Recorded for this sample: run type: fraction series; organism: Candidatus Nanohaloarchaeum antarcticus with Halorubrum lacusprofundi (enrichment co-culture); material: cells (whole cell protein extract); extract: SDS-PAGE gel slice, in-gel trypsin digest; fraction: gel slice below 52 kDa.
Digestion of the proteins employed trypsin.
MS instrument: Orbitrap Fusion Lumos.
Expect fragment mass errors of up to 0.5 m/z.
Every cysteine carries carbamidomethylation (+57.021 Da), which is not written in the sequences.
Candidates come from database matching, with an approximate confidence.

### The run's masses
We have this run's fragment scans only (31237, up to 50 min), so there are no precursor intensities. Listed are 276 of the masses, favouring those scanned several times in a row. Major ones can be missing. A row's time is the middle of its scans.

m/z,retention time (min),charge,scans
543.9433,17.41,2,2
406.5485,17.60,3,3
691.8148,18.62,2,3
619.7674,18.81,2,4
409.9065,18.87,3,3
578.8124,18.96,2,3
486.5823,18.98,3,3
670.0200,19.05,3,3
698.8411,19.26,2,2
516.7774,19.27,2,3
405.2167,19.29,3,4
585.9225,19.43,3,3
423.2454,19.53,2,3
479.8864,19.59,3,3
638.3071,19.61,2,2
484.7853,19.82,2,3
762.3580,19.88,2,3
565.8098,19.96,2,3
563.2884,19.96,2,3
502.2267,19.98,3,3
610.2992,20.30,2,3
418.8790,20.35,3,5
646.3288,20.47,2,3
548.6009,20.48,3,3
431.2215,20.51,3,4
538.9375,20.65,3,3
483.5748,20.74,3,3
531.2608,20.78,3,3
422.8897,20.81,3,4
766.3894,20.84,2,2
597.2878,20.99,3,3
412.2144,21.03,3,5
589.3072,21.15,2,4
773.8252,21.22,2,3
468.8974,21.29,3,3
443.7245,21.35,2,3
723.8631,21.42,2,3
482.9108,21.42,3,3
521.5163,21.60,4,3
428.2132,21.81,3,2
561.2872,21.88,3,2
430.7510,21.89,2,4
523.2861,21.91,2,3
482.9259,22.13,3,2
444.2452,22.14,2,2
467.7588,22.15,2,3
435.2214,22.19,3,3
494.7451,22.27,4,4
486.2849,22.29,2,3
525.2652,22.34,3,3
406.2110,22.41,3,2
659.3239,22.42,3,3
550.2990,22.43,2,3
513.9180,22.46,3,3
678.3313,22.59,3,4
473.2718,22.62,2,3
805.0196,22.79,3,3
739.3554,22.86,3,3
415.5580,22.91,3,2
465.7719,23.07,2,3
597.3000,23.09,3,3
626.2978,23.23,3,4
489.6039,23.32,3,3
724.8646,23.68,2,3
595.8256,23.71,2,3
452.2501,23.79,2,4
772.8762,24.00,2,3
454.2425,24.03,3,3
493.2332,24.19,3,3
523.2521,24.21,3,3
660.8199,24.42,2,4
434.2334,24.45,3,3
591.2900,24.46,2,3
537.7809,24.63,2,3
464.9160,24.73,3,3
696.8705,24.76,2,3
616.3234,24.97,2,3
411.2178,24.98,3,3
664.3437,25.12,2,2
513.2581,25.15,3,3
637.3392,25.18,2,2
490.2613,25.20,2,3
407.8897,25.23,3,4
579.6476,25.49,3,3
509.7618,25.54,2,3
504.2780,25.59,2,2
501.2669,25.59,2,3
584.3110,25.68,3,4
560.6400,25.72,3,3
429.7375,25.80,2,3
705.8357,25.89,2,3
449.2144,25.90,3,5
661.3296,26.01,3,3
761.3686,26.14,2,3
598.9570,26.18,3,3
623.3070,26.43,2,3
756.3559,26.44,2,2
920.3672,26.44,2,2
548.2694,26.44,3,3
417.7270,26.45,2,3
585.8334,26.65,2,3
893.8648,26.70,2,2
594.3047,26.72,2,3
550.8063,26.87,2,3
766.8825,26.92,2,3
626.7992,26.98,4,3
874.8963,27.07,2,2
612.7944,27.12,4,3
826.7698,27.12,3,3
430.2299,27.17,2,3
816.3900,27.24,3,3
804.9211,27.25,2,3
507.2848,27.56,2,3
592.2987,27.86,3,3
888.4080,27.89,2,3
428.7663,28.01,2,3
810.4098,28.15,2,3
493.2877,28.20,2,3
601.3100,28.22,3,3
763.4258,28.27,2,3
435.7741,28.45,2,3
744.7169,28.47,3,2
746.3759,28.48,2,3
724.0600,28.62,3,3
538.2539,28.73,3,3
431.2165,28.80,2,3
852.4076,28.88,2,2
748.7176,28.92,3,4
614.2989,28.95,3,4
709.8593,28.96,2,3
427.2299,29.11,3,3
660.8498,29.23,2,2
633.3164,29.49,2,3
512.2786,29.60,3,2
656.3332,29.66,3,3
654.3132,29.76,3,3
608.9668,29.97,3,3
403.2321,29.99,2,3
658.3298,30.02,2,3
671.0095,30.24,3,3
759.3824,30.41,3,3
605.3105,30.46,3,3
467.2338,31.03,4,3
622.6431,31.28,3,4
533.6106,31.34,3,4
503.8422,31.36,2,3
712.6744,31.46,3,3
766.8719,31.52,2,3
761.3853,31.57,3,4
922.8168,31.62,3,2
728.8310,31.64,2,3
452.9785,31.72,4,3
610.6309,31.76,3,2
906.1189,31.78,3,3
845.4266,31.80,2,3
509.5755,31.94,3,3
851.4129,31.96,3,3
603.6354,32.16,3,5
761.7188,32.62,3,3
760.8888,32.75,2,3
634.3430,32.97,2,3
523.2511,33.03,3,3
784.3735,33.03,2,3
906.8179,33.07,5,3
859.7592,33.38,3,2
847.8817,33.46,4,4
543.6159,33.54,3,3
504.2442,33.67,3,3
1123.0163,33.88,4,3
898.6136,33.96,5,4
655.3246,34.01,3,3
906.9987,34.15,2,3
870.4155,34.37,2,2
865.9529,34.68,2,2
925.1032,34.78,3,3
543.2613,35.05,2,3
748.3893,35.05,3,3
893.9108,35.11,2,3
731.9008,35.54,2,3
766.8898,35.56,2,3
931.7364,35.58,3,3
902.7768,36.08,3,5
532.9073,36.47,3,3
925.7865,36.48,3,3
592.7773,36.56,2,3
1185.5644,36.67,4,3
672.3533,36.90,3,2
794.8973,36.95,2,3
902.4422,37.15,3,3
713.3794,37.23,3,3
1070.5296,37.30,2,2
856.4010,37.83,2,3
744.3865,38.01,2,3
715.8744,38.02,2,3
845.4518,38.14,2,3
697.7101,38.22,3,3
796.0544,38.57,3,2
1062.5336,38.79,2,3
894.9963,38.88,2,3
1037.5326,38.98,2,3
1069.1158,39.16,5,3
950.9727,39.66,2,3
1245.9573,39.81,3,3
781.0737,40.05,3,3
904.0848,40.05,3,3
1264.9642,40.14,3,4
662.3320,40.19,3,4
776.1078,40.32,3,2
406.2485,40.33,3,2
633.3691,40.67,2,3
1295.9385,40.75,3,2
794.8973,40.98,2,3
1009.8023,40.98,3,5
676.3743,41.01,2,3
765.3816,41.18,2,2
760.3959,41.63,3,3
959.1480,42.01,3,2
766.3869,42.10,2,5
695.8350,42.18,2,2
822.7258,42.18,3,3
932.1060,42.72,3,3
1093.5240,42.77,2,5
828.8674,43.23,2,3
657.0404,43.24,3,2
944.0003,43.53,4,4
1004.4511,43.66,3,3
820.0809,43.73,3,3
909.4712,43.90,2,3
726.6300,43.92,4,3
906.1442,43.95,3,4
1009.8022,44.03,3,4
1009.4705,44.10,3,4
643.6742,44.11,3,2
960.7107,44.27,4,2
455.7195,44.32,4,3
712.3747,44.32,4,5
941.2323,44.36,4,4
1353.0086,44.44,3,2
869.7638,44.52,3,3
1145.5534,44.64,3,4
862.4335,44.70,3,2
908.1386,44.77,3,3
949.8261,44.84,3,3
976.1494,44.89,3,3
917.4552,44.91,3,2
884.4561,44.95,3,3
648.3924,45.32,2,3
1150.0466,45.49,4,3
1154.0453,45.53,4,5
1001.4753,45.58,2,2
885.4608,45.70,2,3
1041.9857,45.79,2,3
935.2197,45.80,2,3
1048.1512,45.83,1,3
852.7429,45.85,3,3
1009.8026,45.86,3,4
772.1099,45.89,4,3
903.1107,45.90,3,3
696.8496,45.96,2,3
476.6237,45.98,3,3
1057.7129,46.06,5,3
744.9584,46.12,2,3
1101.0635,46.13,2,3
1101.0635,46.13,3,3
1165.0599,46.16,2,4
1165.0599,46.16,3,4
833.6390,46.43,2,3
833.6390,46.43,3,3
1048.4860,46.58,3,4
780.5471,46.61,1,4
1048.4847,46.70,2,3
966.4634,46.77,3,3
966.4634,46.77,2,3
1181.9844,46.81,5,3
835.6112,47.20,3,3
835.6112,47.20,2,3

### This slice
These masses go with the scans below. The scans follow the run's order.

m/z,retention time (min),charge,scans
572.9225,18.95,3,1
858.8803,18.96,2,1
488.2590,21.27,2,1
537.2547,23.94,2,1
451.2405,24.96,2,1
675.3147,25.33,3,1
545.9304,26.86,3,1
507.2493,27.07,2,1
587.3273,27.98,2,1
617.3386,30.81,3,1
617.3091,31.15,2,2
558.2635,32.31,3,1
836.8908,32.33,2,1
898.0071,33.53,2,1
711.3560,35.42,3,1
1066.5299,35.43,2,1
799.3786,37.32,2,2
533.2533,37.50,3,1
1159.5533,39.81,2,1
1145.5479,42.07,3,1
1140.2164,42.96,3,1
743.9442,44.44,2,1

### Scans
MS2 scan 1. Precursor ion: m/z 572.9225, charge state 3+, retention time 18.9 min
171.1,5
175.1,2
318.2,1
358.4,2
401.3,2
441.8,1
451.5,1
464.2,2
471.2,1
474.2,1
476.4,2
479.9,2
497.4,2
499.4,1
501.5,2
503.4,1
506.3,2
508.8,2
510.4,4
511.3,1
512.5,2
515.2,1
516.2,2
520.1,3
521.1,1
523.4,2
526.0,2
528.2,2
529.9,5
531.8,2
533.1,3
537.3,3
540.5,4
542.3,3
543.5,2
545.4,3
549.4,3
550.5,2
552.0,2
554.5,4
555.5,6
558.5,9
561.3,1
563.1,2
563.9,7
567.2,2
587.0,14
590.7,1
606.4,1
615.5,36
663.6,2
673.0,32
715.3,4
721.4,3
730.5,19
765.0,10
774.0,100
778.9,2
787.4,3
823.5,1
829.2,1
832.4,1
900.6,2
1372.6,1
Call: AVSDDGGGGGNDSARPER (confidence 0.99)
Annotated peaks:
774.0,y16^2+
615.5,y13^2+
673.0,y14^2+
730.5,y15^2+
587.0,y12^2+
765.0,y16-H2O^2+
558.5,y11^2+
529.9,y10^2+
171.1,b2
715.3,y6
721.4,y15-H2O^2+
401.3,y3
567.2,precursor-H2O^3+
358.4,y6^2+
501.5,y9^2+

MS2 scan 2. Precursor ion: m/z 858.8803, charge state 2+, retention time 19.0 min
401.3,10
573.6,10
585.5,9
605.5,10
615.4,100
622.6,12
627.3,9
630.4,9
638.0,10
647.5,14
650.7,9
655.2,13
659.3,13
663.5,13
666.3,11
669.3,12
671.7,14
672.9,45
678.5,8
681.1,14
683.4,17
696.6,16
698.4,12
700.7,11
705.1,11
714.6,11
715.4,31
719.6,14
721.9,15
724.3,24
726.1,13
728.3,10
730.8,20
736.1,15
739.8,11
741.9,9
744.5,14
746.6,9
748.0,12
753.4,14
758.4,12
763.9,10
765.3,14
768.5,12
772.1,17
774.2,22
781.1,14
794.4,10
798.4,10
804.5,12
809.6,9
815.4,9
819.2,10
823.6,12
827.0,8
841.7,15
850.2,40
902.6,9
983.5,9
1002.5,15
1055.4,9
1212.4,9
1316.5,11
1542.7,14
Same neutral mass as scan 1, in a different charge state and at about the same time. Recurring here: that scan's y3, y6, y13^2+ and y14^2+.
Call: AVSDDGGGGGNDSARPER (confidence 0.99)
Annotated peaks:
615.4,y13^2+
672.9,y14^2+
850.2,precursor-H2O^2+
715.4,y6
1002.5,b12
1542.7,b17
659.3,b8
698.4,b9-H2O or y6-NH3
823.6,y17^2+
1316.5,b15
401.3,y3

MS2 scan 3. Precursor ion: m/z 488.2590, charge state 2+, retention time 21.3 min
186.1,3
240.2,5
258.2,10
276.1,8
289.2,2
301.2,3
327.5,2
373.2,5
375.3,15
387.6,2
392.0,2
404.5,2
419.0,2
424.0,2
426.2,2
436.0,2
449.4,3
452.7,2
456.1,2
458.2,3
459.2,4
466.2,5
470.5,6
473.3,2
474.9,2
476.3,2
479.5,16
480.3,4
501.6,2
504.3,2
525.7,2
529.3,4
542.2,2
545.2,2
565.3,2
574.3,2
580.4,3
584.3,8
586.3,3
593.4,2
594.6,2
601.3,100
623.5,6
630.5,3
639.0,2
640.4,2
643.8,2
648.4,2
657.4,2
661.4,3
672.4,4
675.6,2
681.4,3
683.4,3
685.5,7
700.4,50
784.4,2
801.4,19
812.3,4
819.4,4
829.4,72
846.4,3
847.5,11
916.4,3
Call: RSEIDVEK (confidence 0.99)
Annotated peaks:
601.3,b5
829.4,b7
700.4,b6
801.4,y7-H2O or a7
479.5,precursor-H2O^2+
375.3,y3
258.2,y2-H2O
584.3,b5-NH3
276.1,y2
373.2,b3
819.4,y7
812.3,b7-NH3
586.3,y5-NH3
683.4,b6-NH3

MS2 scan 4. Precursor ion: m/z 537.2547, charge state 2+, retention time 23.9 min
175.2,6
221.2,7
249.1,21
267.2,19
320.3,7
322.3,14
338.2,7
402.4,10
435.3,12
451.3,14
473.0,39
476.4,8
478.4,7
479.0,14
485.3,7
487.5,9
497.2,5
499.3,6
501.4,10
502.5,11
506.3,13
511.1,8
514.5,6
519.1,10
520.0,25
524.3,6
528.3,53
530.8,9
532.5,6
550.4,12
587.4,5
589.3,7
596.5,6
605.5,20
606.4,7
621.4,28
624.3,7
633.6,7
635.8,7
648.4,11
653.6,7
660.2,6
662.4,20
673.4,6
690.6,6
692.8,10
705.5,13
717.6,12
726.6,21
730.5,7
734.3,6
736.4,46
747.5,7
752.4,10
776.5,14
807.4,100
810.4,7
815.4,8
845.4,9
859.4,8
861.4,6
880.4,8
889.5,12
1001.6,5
Call: EHADAVEFR (confidence 0.99)
Annotated peaks:
807.4,y7
528.3,precursor-H2O^2+
736.4,y6
473.0,y8^2+
621.4,y5
249.1,b2-H2O
267.2,b2
451.3,y3
322.3,y2
506.3,b5-H2O
550.4,y4
435.3,b4-H2O
752.4,b7
320.3,b3-H2O
338.2,b3
524.3,b5
175.2,y1
734.3,b7-H2O

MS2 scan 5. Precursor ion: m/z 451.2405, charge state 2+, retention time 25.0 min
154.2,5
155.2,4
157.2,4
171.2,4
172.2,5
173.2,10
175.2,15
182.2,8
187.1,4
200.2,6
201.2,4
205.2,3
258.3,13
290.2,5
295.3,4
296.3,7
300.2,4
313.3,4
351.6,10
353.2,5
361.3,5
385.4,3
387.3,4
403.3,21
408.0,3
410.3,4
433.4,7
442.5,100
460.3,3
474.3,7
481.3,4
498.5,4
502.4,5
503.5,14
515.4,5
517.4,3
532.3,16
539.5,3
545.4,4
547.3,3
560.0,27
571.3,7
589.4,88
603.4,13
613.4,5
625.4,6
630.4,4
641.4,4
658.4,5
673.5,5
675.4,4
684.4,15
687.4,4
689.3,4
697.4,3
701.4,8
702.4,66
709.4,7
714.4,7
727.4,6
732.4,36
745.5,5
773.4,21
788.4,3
Call: QALGEIDR (confidence 0.99)
Annotated peaks:
442.5,precursor-H2O^2+
589.4,y5
702.4,y6
773.4,y7
403.3,y3
532.3,y4
175.2,y1
684.4,y6-H2O
182.2,b2-H2O
296.3,b3-NH3
571.3,y5-H2O
709.4,b7-H2O
727.4,b7
200.2,b2
290.2,y2
172.2,a2
353.2,b4-NH3
515.4,y4-NH3
313.3,b3
157.2,y1-H2O
481.3,b5-H2O

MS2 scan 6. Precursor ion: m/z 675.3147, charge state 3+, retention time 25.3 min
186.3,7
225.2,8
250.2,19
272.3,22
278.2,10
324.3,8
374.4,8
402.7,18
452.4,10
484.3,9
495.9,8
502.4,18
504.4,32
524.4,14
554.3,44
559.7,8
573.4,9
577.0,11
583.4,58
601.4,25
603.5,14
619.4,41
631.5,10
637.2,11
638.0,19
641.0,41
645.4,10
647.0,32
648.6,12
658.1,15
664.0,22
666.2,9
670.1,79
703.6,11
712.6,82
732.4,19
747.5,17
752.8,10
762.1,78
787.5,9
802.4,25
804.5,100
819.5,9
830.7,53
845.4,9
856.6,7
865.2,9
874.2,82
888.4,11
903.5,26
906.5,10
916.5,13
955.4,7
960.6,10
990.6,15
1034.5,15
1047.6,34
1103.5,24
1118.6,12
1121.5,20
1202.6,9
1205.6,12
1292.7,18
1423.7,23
Call: NYSHVMSSAGSVGKDTMPR (confidence 0.99)
Annotated peaks:
804.5,y7
712.6,y14^2+
874.2,y17^2+
762.1,y15^2+
583.4,y17^3+ or b5-H2O
830.7,y16^2+
554.3,y16^3+
619.4,y5
1047.6,y10
647.0,y13^2+
504.4,y4
903.5,y8
601.4,b5
802.4,b16-H2O^2+ or b7-NH3
1103.5,b11-H2O
1423.7,y14
272.3,y2
1121.5,b11
732.4,b6
250.2,a2
1292.7,y13
402.7,y7^2+ or y12^3+
502.4,b4
747.5,y6
1034.5,b10
990.6,y9
524.4,y10^2+
603.5,y12^2+
916.5,b18-H2O^2+
1205.6,y12
1118.6,y11
703.6,b14^2+ or y14-H2O^2+
888.4,b8-H2O
452.4,y8^2+
278.2,b2
906.5,b8
865.2,y17-H2O^2+
484.3,b4-H2O
1202.6,b12-H2O
787.5,y7-NH3
819.5,b7
573.4,a5
374.4,y6^2+
559.7,y11^2+
495.9,y9^2+
955.4,y18^2+

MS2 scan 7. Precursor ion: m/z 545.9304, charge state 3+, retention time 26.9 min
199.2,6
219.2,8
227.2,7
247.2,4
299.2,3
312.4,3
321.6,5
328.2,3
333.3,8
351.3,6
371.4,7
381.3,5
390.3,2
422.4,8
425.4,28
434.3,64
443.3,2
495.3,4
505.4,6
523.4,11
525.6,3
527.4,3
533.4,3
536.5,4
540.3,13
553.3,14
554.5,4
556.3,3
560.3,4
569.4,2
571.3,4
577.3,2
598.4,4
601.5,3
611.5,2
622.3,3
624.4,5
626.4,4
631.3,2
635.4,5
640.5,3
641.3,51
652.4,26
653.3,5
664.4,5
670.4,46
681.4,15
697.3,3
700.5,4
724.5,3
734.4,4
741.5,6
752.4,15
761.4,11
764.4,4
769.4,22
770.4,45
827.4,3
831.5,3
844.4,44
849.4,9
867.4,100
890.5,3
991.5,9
Call: VNHATFVPETDSYR (confidence 0.99)
Annotated peaks:
867.4,y7
641.3,y5
670.4,b6
770.4,y6
652.4,b6-H2O
769.4,b7
752.4,y6-H2O
540.3,y4
523.4,b5
849.4,y7-H2O or b8-NH3
333.3,b3-H2O
422.4,b4
505.4,b5-H2O
351.3,b3
653.3,b6-H2O isotope

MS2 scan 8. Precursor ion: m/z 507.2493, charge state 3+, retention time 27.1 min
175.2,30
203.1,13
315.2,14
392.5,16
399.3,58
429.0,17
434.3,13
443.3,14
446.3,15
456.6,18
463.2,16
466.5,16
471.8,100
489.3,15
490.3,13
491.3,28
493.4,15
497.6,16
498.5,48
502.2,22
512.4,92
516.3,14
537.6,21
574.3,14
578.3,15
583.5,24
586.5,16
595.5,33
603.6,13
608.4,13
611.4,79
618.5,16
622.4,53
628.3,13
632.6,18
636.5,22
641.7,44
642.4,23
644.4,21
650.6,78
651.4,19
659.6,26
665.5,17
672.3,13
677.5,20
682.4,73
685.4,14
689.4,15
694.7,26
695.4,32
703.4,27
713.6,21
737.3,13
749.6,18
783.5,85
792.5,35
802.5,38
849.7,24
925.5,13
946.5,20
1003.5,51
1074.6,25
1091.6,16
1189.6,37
Call: MAQDAGYTAVISHR (confidence 0.99)
Annotated peaks:
512.4,y4
783.5,y7
611.4,y5
682.4,y6
399.3,y3
1003.5,y9
1189.6,y11
595.5,y11^2+
175.2,y1
659.6,y12^2+
1074.6,y10
502.2,y9^2+
946.5,y8
392.5,y7^2+
586.5,y11-H2O^2+
489.3,a5
446.3,b9-H2O^2+ or b4
574.3,b6
203.1,b2
737.3,b7

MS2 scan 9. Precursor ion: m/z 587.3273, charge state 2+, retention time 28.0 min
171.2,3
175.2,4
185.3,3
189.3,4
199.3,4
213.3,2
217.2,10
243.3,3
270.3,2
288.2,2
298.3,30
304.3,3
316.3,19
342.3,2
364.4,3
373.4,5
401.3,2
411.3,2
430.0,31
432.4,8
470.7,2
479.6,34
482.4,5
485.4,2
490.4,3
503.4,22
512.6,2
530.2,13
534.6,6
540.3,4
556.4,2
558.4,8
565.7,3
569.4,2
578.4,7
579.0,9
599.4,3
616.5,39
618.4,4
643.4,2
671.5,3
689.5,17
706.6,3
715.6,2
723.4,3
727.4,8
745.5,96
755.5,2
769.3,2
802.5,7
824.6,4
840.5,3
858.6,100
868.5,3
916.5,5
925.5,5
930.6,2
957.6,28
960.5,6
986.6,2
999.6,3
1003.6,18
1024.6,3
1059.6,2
Call: DTVIELAKER (confidence 0.99)
Annotated peaks:
858.6,y7
745.5,y6
616.5,y5
479.6,y8^2+
430.0,y7^2+
298.3,b3-H2O
957.6,y8
503.4,y4
316.3,b3
530.2,y9^2+
217.2,b2
432.4,y3
727.4,y6-H2O
558.4,b5
189.3,a2
175.2,y1
199.3,b2-H2O
540.3,b5-H2O
999.6,b9
671.5,b6
840.5,y7-H2O
304.3,y2
599.4,y5-NH3
485.4,y4-H2O
401.3,a4
411.3,b4-H2O
288.2,a3

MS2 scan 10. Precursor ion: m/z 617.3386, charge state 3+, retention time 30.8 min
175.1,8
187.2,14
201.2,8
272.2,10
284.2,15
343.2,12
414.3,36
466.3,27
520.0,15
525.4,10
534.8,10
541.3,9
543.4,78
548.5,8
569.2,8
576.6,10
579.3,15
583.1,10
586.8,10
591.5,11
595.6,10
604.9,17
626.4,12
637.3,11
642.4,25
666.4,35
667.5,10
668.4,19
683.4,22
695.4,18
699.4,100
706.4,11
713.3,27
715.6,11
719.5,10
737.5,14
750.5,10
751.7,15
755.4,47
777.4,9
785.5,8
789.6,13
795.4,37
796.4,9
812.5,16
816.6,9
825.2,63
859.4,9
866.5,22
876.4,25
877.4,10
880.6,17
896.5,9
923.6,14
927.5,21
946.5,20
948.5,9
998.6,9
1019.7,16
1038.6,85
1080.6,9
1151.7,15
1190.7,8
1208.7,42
Call: KPLETVSPADLGVEAAPR (confidence 0.99)
Annotated peaks:
699.4,y7
1038.6,b10
543.4,y5
755.4,b7
1208.7,b12
414.3,y4
642.4,y6
927.5,y9
668.4,b6
604.9,b12^2+
812.5,y8
520.0,b10^2+
1151.7,b11
737.5,b7-H2O
923.6,b9
343.2,y3
272.2,y2
576.6,b11^2+
998.6,y10
1190.7,b12-H2O
548.5,y11^2+
175.1,y1
569.2,b5

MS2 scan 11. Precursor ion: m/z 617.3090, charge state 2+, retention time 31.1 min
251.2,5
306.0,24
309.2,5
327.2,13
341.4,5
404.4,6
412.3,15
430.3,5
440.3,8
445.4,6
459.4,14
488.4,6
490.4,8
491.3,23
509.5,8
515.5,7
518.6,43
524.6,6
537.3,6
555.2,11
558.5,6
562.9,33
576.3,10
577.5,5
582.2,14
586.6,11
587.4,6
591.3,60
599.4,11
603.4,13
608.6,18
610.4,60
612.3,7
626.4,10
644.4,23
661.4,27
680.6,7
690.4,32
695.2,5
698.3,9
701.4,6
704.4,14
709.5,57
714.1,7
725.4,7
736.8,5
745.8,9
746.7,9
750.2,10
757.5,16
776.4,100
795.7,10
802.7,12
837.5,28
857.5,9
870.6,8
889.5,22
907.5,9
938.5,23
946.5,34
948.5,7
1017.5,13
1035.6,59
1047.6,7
Call: EGTGIDAVSWAK (confidence 0.99)
Annotated peaks:
776.4,y7
946.5,y9
661.4,y6
644.4,b7 or y6-NH3
491.3,y4
889.5,y8
608.6,precursor-H2O^2+
327.2,b4-H2O
555.2,b6-H2O
626.4,b7-H2O
440.3,b5-H2O
725.4,b8-H2O
1047.6,y10
404.4,y3
445.4,y8^2+
430.3,a5

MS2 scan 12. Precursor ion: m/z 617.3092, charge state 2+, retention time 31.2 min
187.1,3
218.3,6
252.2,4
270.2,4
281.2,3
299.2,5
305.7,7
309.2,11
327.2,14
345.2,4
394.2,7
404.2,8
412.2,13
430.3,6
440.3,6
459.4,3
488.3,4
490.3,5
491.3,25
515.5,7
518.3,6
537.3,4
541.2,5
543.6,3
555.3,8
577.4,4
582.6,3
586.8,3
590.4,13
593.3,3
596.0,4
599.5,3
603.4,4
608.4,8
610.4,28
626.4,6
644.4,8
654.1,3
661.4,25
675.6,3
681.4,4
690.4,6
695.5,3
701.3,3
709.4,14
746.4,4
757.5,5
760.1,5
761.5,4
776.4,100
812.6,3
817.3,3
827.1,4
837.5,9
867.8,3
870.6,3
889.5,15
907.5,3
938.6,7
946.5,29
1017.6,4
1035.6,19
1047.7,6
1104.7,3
The same precursor as scan 11 and at about the same time. Recurring here: scan 11's y3, y4, y6, y7, y8, y9 and y10.
Call: EGTGIDAVSWAK (confidence 0.99)
Annotated peaks:
776.4,y7
946.5,y9
491.3,y4
661.4,y6
889.5,y8
327.2,b4-H2O
590.4,y5
608.4,precursor-H2O^2+
555.3,b6-H2O
404.2,y3
440.3,b5-H2O
1047.7,y10
218.3,y2
430.3,a5
626.4,b7-H2O
345.2,b4
270.2,b3-H2O
1104.7,y11
187.1,b2

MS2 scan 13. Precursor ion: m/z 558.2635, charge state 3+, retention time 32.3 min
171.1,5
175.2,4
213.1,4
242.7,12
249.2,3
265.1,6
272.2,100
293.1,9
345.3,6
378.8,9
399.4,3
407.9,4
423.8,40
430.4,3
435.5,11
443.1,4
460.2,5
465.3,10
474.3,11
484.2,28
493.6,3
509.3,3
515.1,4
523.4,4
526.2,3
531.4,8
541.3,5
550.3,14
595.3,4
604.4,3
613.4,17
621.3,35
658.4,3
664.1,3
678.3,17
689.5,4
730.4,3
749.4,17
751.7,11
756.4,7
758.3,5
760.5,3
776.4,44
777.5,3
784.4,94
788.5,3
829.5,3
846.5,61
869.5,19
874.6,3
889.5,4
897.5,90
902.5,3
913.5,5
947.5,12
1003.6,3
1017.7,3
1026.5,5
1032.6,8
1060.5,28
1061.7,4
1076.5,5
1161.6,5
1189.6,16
Call: YRWDYIYEPDPR (confidence 0.99)
Annotated peaks:
272.2,y2
784.4,b5
897.5,b6
776.4,y6
621.3,b4
484.2,y4
1060.5,b7
869.5,a6
613.4,y5
1189.6,b8
242.7,y4^2+
889.5,y7
1061.7,b7 isotope
175.2,y1
604.4,b4-NH3
777.5,y6 isotope

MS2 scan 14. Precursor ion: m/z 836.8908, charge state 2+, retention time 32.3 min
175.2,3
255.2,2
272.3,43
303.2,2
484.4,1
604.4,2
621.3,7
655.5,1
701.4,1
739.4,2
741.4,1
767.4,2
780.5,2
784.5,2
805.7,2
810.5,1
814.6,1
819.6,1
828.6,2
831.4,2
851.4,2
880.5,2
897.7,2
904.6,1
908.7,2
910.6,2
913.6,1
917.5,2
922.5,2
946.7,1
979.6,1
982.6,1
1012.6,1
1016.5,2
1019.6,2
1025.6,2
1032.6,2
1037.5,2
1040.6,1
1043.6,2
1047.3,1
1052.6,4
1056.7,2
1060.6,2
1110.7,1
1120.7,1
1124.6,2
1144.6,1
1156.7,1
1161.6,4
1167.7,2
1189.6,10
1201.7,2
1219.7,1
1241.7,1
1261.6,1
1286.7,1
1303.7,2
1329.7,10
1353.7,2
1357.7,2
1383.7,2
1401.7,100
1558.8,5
Same neutral mass as scan 13, at another charge and at about the same time. Recurring here: that scan's b4, b5, b6, b7, b8, y1, y2 and y4.
Call: YRWDYIYEPDPR (confidence 0.99)
Annotated peaks:
1401.7,b10
272.3,y2
1189.6,b8
621.3,b4
1052.6,y8
1161.6,a8
175.2,y1
255.2,y2-NH3
897.7,b6
1060.6,b7
784.5,b5
767.4,b5-NH3
1043.6,b7-NH3
484.4,y4
1286.7,b9

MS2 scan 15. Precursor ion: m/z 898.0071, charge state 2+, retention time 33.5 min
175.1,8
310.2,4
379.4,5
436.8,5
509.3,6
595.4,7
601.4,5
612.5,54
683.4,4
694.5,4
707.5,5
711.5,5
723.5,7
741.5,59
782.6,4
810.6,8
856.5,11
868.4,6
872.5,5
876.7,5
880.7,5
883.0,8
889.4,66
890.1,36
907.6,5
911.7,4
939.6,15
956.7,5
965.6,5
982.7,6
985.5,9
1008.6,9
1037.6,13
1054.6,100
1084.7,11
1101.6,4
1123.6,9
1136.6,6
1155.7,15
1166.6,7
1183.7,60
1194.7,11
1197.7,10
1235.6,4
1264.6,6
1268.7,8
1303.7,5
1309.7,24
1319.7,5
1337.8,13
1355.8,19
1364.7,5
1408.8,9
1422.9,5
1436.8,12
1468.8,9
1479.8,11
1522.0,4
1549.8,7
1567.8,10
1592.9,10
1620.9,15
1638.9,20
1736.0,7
Call: RAVISALVEDEPGVLAR (confidence 0.99)
Annotated peaks:
1054.6,b10
889.4,precursor-H2O^2+
1183.7,b11
741.5,y7
612.5,y6
1309.7,a13
1638.9,y16
1355.8,y13
939.6,b9
1155.7,a11
1620.9,b16
1337.8,b13
1037.6,b10-NH3
1436.8,b14
856.5,y8
1084.7,y10
1567.8,y15
1592.9,a16
1197.7,y11
985.5,y9
1468.8,y14
1408.8,a14
175.1,y1
810.6,b8
1268.7,y12
1166.6,b11-NH3
723.5,y7-H2O
595.4,y6-NH3
509.3,b5-H2O
711.5,b7
1319.7,b13-H2O
310.2,b3-NH3
694.5,b7-NH3
683.4,a7
911.7,a9
1522.0,a15
782.6,a8

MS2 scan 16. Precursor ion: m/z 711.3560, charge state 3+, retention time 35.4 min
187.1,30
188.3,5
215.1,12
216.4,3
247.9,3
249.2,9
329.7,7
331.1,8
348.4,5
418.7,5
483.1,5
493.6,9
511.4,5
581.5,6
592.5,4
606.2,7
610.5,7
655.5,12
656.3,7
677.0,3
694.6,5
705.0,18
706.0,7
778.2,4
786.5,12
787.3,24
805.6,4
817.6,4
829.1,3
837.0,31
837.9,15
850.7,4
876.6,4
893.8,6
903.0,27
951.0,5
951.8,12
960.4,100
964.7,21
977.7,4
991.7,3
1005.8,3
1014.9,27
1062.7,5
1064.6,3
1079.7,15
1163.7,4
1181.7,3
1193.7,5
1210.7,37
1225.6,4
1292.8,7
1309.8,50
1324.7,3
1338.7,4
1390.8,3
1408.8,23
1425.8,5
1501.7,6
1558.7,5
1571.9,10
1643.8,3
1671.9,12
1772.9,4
Call: NVDMTYVVMDNRIYGLTK (confidence 0.99)
Annotated peaks:
960.4,y16^2+
1309.8,y11
1210.7,y10
837.0,y14^2+
1408.8,y12
964.7,y8
705.0,y12^2+
1079.7,y9
655.5,y11^2+
786.5,y13^2+
951.8,y16-NH3^2+
1571.9,y13
1292.8,y11-NH3
606.2,y10^2+
581.5,y5
1062.7,y9-NH3
1193.7,y10-NH3
694.6,y6
850.7,y7
1390.8,y12-H2O

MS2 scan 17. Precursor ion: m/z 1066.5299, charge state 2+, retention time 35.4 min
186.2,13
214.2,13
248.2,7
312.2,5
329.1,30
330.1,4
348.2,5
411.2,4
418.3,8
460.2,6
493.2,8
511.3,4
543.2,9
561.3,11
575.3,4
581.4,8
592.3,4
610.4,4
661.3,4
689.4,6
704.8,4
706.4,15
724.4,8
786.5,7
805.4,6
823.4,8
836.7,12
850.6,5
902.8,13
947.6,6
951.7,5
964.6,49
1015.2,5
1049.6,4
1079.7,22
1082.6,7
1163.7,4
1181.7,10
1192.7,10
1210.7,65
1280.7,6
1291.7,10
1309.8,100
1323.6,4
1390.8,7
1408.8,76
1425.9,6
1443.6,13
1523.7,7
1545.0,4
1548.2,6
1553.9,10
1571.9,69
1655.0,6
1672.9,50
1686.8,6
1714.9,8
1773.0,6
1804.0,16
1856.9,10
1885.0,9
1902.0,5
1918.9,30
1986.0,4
Same neutral mass as scan 16, in a different charge state and at about the same time. Recurring here: that scan's y7, y8, y9, y10, y11, y12, y13 and y13^2+.
Call: NVDMTYVVMDNRIYGLTK (confidence 0.99)
Annotated peaks:
1309.8,y11
1408.8,y12
1571.9,y13
1210.7,y10
1672.9,y14
964.6,y8
329.1,b3
1918.9,y16
1079.7,y9
1804.0,y15
706.4,b6-H2O
186.2,a2
214.2,b2
902.8,y15^2+
561.3,b5
1553.9,y13-H2O
1291.7,y11-H2O
1856.9,a16
1192.7,y10-H2O
543.2,b5-H2O
1885.0,b16
823.4,b7
418.3,y4
1714.9,b14
724.4,b6
581.4,y5
248.2,y2
1523.7,a13
1390.8,y12-H2O
786.5,y13^2+
1655.0,y14-H2O
805.4,b7-H2O
460.2,b4
947.6,y8-NH3
1686.8,a14
850.6,y7
1902.0,y16-NH3
312.2,b3-NH3
1986.0,b17

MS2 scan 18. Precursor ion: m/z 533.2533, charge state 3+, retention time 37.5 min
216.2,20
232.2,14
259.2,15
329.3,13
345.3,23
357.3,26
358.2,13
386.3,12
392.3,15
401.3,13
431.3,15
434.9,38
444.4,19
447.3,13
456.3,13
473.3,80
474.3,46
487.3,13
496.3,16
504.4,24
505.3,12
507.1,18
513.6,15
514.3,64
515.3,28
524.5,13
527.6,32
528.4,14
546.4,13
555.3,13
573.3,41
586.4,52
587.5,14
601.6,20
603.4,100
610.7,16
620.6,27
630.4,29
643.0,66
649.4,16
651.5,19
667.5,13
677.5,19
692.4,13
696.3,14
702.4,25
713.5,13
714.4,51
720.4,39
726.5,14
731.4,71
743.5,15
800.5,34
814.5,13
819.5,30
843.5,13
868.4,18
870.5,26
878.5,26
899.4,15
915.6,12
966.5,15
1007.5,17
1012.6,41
Call: SQIDEFFQEELGR (confidence 0.99)
Annotated peaks:
603.4,y5
731.4,y6
474.3,y4
573.3,b5
720.4,b6
527.6,precursor-H2O^3+
878.5,y7
702.4,b6-H2O
345.3,y3
216.2,b2
444.4,b4
513.6,y8^2+
232.2,y2
456.3,y4-H2O
555.3,b5-H2O
329.3,b3

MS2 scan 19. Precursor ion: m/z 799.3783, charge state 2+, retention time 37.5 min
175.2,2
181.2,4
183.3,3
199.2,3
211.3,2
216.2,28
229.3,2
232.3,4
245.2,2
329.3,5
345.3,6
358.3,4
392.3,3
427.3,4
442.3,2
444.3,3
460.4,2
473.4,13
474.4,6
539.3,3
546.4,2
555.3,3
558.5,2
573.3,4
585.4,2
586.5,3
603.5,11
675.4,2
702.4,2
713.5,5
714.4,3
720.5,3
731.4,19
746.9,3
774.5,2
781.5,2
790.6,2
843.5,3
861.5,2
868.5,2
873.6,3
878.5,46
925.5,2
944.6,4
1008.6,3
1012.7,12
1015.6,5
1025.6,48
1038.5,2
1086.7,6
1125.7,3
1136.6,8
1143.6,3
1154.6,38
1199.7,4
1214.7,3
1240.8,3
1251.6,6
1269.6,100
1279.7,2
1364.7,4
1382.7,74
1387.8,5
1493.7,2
The same neutral mass as scan 18, in a different charge state and at about the same time. Shared peaks include scan 18's b5, b6, y2, y3, y4, y5, y6 and y7.
Call: SQIDEFFQEELGR (confidence 0.99)
Annotated peaks:
1269.6,y10
1382.7,y11
1025.6,y8
878.5,y7
1154.6,y9
216.2,b2
731.4,y6
603.5,y5
1136.6,y9-H2O
1251.6,y10-H2O
474.4,y4
345.3,y3
329.3,b3
713.5,y6-H2O
232.3,y2
1364.7,y11-H2O
427.3,b4-NH3
573.3,b5
444.3,b4
555.3,b5-H2O
586.5,y5-NH3
1008.6,y8-NH3
199.2,b2-NH3
720.5,b6
585.4,y5-H2O
790.6,precursor-H2O^2+
861.5,y7-NH3
702.4,b6-H2O
1493.7,y12-NH3
175.2,y1

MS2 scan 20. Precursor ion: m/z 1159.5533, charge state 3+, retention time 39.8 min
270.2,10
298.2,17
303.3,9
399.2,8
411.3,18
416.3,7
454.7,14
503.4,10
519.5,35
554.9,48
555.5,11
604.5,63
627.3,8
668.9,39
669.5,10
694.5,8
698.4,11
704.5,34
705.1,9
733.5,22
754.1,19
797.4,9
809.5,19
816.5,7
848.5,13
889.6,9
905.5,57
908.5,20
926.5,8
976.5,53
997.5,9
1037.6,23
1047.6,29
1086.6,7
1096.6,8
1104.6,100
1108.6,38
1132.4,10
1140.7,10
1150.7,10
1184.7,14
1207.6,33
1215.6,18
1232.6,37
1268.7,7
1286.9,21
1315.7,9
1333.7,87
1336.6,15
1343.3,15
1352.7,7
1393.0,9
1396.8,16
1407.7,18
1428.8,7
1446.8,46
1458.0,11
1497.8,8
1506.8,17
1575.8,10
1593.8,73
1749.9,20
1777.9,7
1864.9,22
Call: [Acetyl]-M[Oxidation]DVLPDADVEAVEAVDGVFLTQGAAGDETSIQR (confidence 0.98)
Annotated peaks:
1104.6,y11
1333.7,y13
1593.8,y15
604.5,y5
905.5,y8
976.5,y9
1446.8,y14
1232.6,y12
1047.6,y10
733.5,y6
1864.9,y18
1286.9,b25^2+
1749.9,y17
1215.6,b23^2+ or y12-NH3
848.5,y7
1132.4,y22^2+
503.4,y4
1575.8,y15-H2O
797.4,y15^2+
303.3,y2
399.2,y3-NH3
1428.8,y14-H2O
1086.6,y11-H2O
416.3,y3

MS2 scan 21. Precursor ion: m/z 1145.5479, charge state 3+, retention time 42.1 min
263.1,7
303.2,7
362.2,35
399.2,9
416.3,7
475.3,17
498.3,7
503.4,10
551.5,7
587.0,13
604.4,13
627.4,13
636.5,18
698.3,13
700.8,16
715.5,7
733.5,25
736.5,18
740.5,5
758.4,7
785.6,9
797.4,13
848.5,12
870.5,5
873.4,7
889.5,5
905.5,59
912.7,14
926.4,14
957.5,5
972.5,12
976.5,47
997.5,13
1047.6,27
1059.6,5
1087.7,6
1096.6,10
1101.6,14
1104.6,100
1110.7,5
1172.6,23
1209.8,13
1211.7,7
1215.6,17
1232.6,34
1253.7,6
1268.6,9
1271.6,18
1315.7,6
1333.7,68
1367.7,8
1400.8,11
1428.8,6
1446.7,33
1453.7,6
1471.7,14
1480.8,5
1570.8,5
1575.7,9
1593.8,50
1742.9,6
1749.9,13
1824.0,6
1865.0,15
Relative to scan 20, the neutral mass is about 42.02 Da lighter. The peaks in common include that scan's y11, y12, y13, y14, y15, y15^2+, y17 and y18.
Call: M[Oxidation]DVLPDADVEAVEAVDGVFLTQGAAGDETSIQR (confidence 0.99)
Annotated peaks:
1104.6,y11
1333.7,y13
905.5,y8
1593.8,y15
976.5,y9
362.2,b3
1232.6,y12
1446.7,y14
1047.6,y10
733.5,y6
1172.6,b11
1271.6,b12
636.5,b12^2+
736.5,b14^2+
475.3,b4
1215.6,y12-NH3
1865.0,y18
1101.6,b10
1471.7,b14
912.7,b18-H2O^2+
604.4,y5
1749.9,y17
797.4,y15^2+
587.0,b11^2+
848.5,y7
972.5,b9
1400.8,b13
503.4,y4
399.2,y3-NH3
1575.7,y15-H2O
715.5,y6-H2O
263.1,b2
303.2,y2
873.4,b8
416.3,y3
758.4,b7
1824.0,b18-H2O
1742.9,b17
1315.7,y13-H2O
1428.8,y14-H2O
1253.7,b12-H2O
1453.7,b14-H2O
1570.8,b15
1480.8,y29^2+
740.5,b7-H2O

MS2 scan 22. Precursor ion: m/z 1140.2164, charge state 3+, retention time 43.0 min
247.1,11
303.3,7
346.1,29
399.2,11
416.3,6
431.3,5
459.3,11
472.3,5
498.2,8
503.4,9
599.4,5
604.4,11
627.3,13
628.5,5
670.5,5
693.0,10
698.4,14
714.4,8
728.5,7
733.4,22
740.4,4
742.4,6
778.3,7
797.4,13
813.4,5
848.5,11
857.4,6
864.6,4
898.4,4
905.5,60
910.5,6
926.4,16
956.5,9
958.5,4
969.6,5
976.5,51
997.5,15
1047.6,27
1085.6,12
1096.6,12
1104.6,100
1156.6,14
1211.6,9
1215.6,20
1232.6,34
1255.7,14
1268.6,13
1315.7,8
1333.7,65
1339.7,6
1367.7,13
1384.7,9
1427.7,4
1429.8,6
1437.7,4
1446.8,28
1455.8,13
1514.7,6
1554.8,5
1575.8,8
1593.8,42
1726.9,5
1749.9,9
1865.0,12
Relative to scan 21, the neutral mass is about 15.99 Da lighter. Recurring here: scan 21's y11, y12, y13, y14, y15, y15^2+, y17 and y18. Shifted by that mass: scan 21's b2 to 247.1, b3 to 346.1, b4 to 459.3, b7 to 742.4, b8 to 857.4.
Call: MDVLPDADVEAVEAVDGVFLTQGAAGDETSIQR (confidence 0.99)
Annotated peaks:
1104.6,y11
1333.7,y13
905.5,y8
976.5,y9
1593.8,y15
1232.6,y12
346.1,b3
1446.8,y14
1047.6,y10
733.4,y6
1215.6,y12-NH3
1255.7,b12
1156.6,b11
797.4,y15^2+
1455.8,b14
1367.7,b13-NH3
1865.0,y18
1085.6,b10
459.3,b4
604.4,y5
399.2,y3-NH3
848.5,y7
247.1,b2
693.0,b13^2+
956.5,b9
1384.7,b13
503.4,y4
1749.9,y17
714.4,a7
1575.8,y15-H2O
1315.7,y13-H2O
728.5,b14^2+
303.3,y2
416.3,y3
1429.8,y14-NH3
742.4,b7
857.4,b8
1726.9,b17
1554.8,b15
431.3,a4
1437.7,b14-H2O
1427.7,a14
958.5,y9-H2O

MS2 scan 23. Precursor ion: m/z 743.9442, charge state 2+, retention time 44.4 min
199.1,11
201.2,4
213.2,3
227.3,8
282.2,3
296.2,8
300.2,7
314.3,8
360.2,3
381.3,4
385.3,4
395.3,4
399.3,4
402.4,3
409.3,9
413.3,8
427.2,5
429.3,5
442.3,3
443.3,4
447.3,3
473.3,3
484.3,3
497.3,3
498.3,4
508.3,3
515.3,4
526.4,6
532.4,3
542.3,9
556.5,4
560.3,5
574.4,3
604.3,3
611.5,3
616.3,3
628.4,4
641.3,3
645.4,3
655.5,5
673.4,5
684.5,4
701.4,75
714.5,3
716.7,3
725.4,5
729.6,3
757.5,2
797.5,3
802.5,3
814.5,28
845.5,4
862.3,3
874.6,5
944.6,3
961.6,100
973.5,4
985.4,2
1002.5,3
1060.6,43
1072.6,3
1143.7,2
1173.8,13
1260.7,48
Call: LISLVFLPAMGLGR (confidence 0.99)
Annotated peaks:
961.6,y9
701.4,y7
1260.7,y12
1060.6,y10
814.5,y8
1173.8,y11
199.1,a2
409.3,b4-H2O
296.2,b3-H2O
227.3,b2
314.3,b3
526.4,b5
655.5,b6-H2O
427.2,b4
673.4,b6
399.3,a4
498.3,a5
515.3,y5-H2O
385.3,y4-NH3
604.3,y6
645.4,a6
797.5,y8-NH3
402.4,y4
508.3,b5-H2O
944.6,y9-NH3

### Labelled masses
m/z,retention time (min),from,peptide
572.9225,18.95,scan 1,AVSDDGGGGGNDSARPER
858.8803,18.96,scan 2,AVSDDGGGGGNDSARPER
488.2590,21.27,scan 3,RSEIDVEK
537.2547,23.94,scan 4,EHADAVEFR
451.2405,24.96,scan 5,QALGEIDR
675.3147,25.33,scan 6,NYSHVMSSAGSVGKDTMPR
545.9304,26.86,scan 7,VNHATFVPETDSYR
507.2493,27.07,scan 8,MAQDAGYTAVISHR
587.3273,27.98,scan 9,DTVIELAKER
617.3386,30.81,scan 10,KPLETVSPADLGVEAAPR
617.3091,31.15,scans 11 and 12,EGTGIDAVSWAK
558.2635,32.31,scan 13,YRWDYIYEPDPR
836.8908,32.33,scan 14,YRWDYIYEPDPR
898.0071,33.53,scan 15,RAVISALVEDEPGVLAR
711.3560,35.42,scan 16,NVDMTYVVMDNRIYGLTK
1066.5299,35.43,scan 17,NVDMTYVVMDNRIYGLTK
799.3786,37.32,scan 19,SQIDEFFQEELGR
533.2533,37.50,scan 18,SQIDEFFQEELGR
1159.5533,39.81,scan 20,[Acetyl]-M[Oxidation]DVLPDADVEAVEAVDGVFLTQGAAGDETSIQR
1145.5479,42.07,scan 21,M[Oxidation]DVLPDADVEAVEAVDGVFLTQGAAGDETSIQR
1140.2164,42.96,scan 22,MDVLPDADVEAVEAVDGVFLTQGAAGDETSIQR
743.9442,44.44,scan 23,LISLVFLPAMGLGR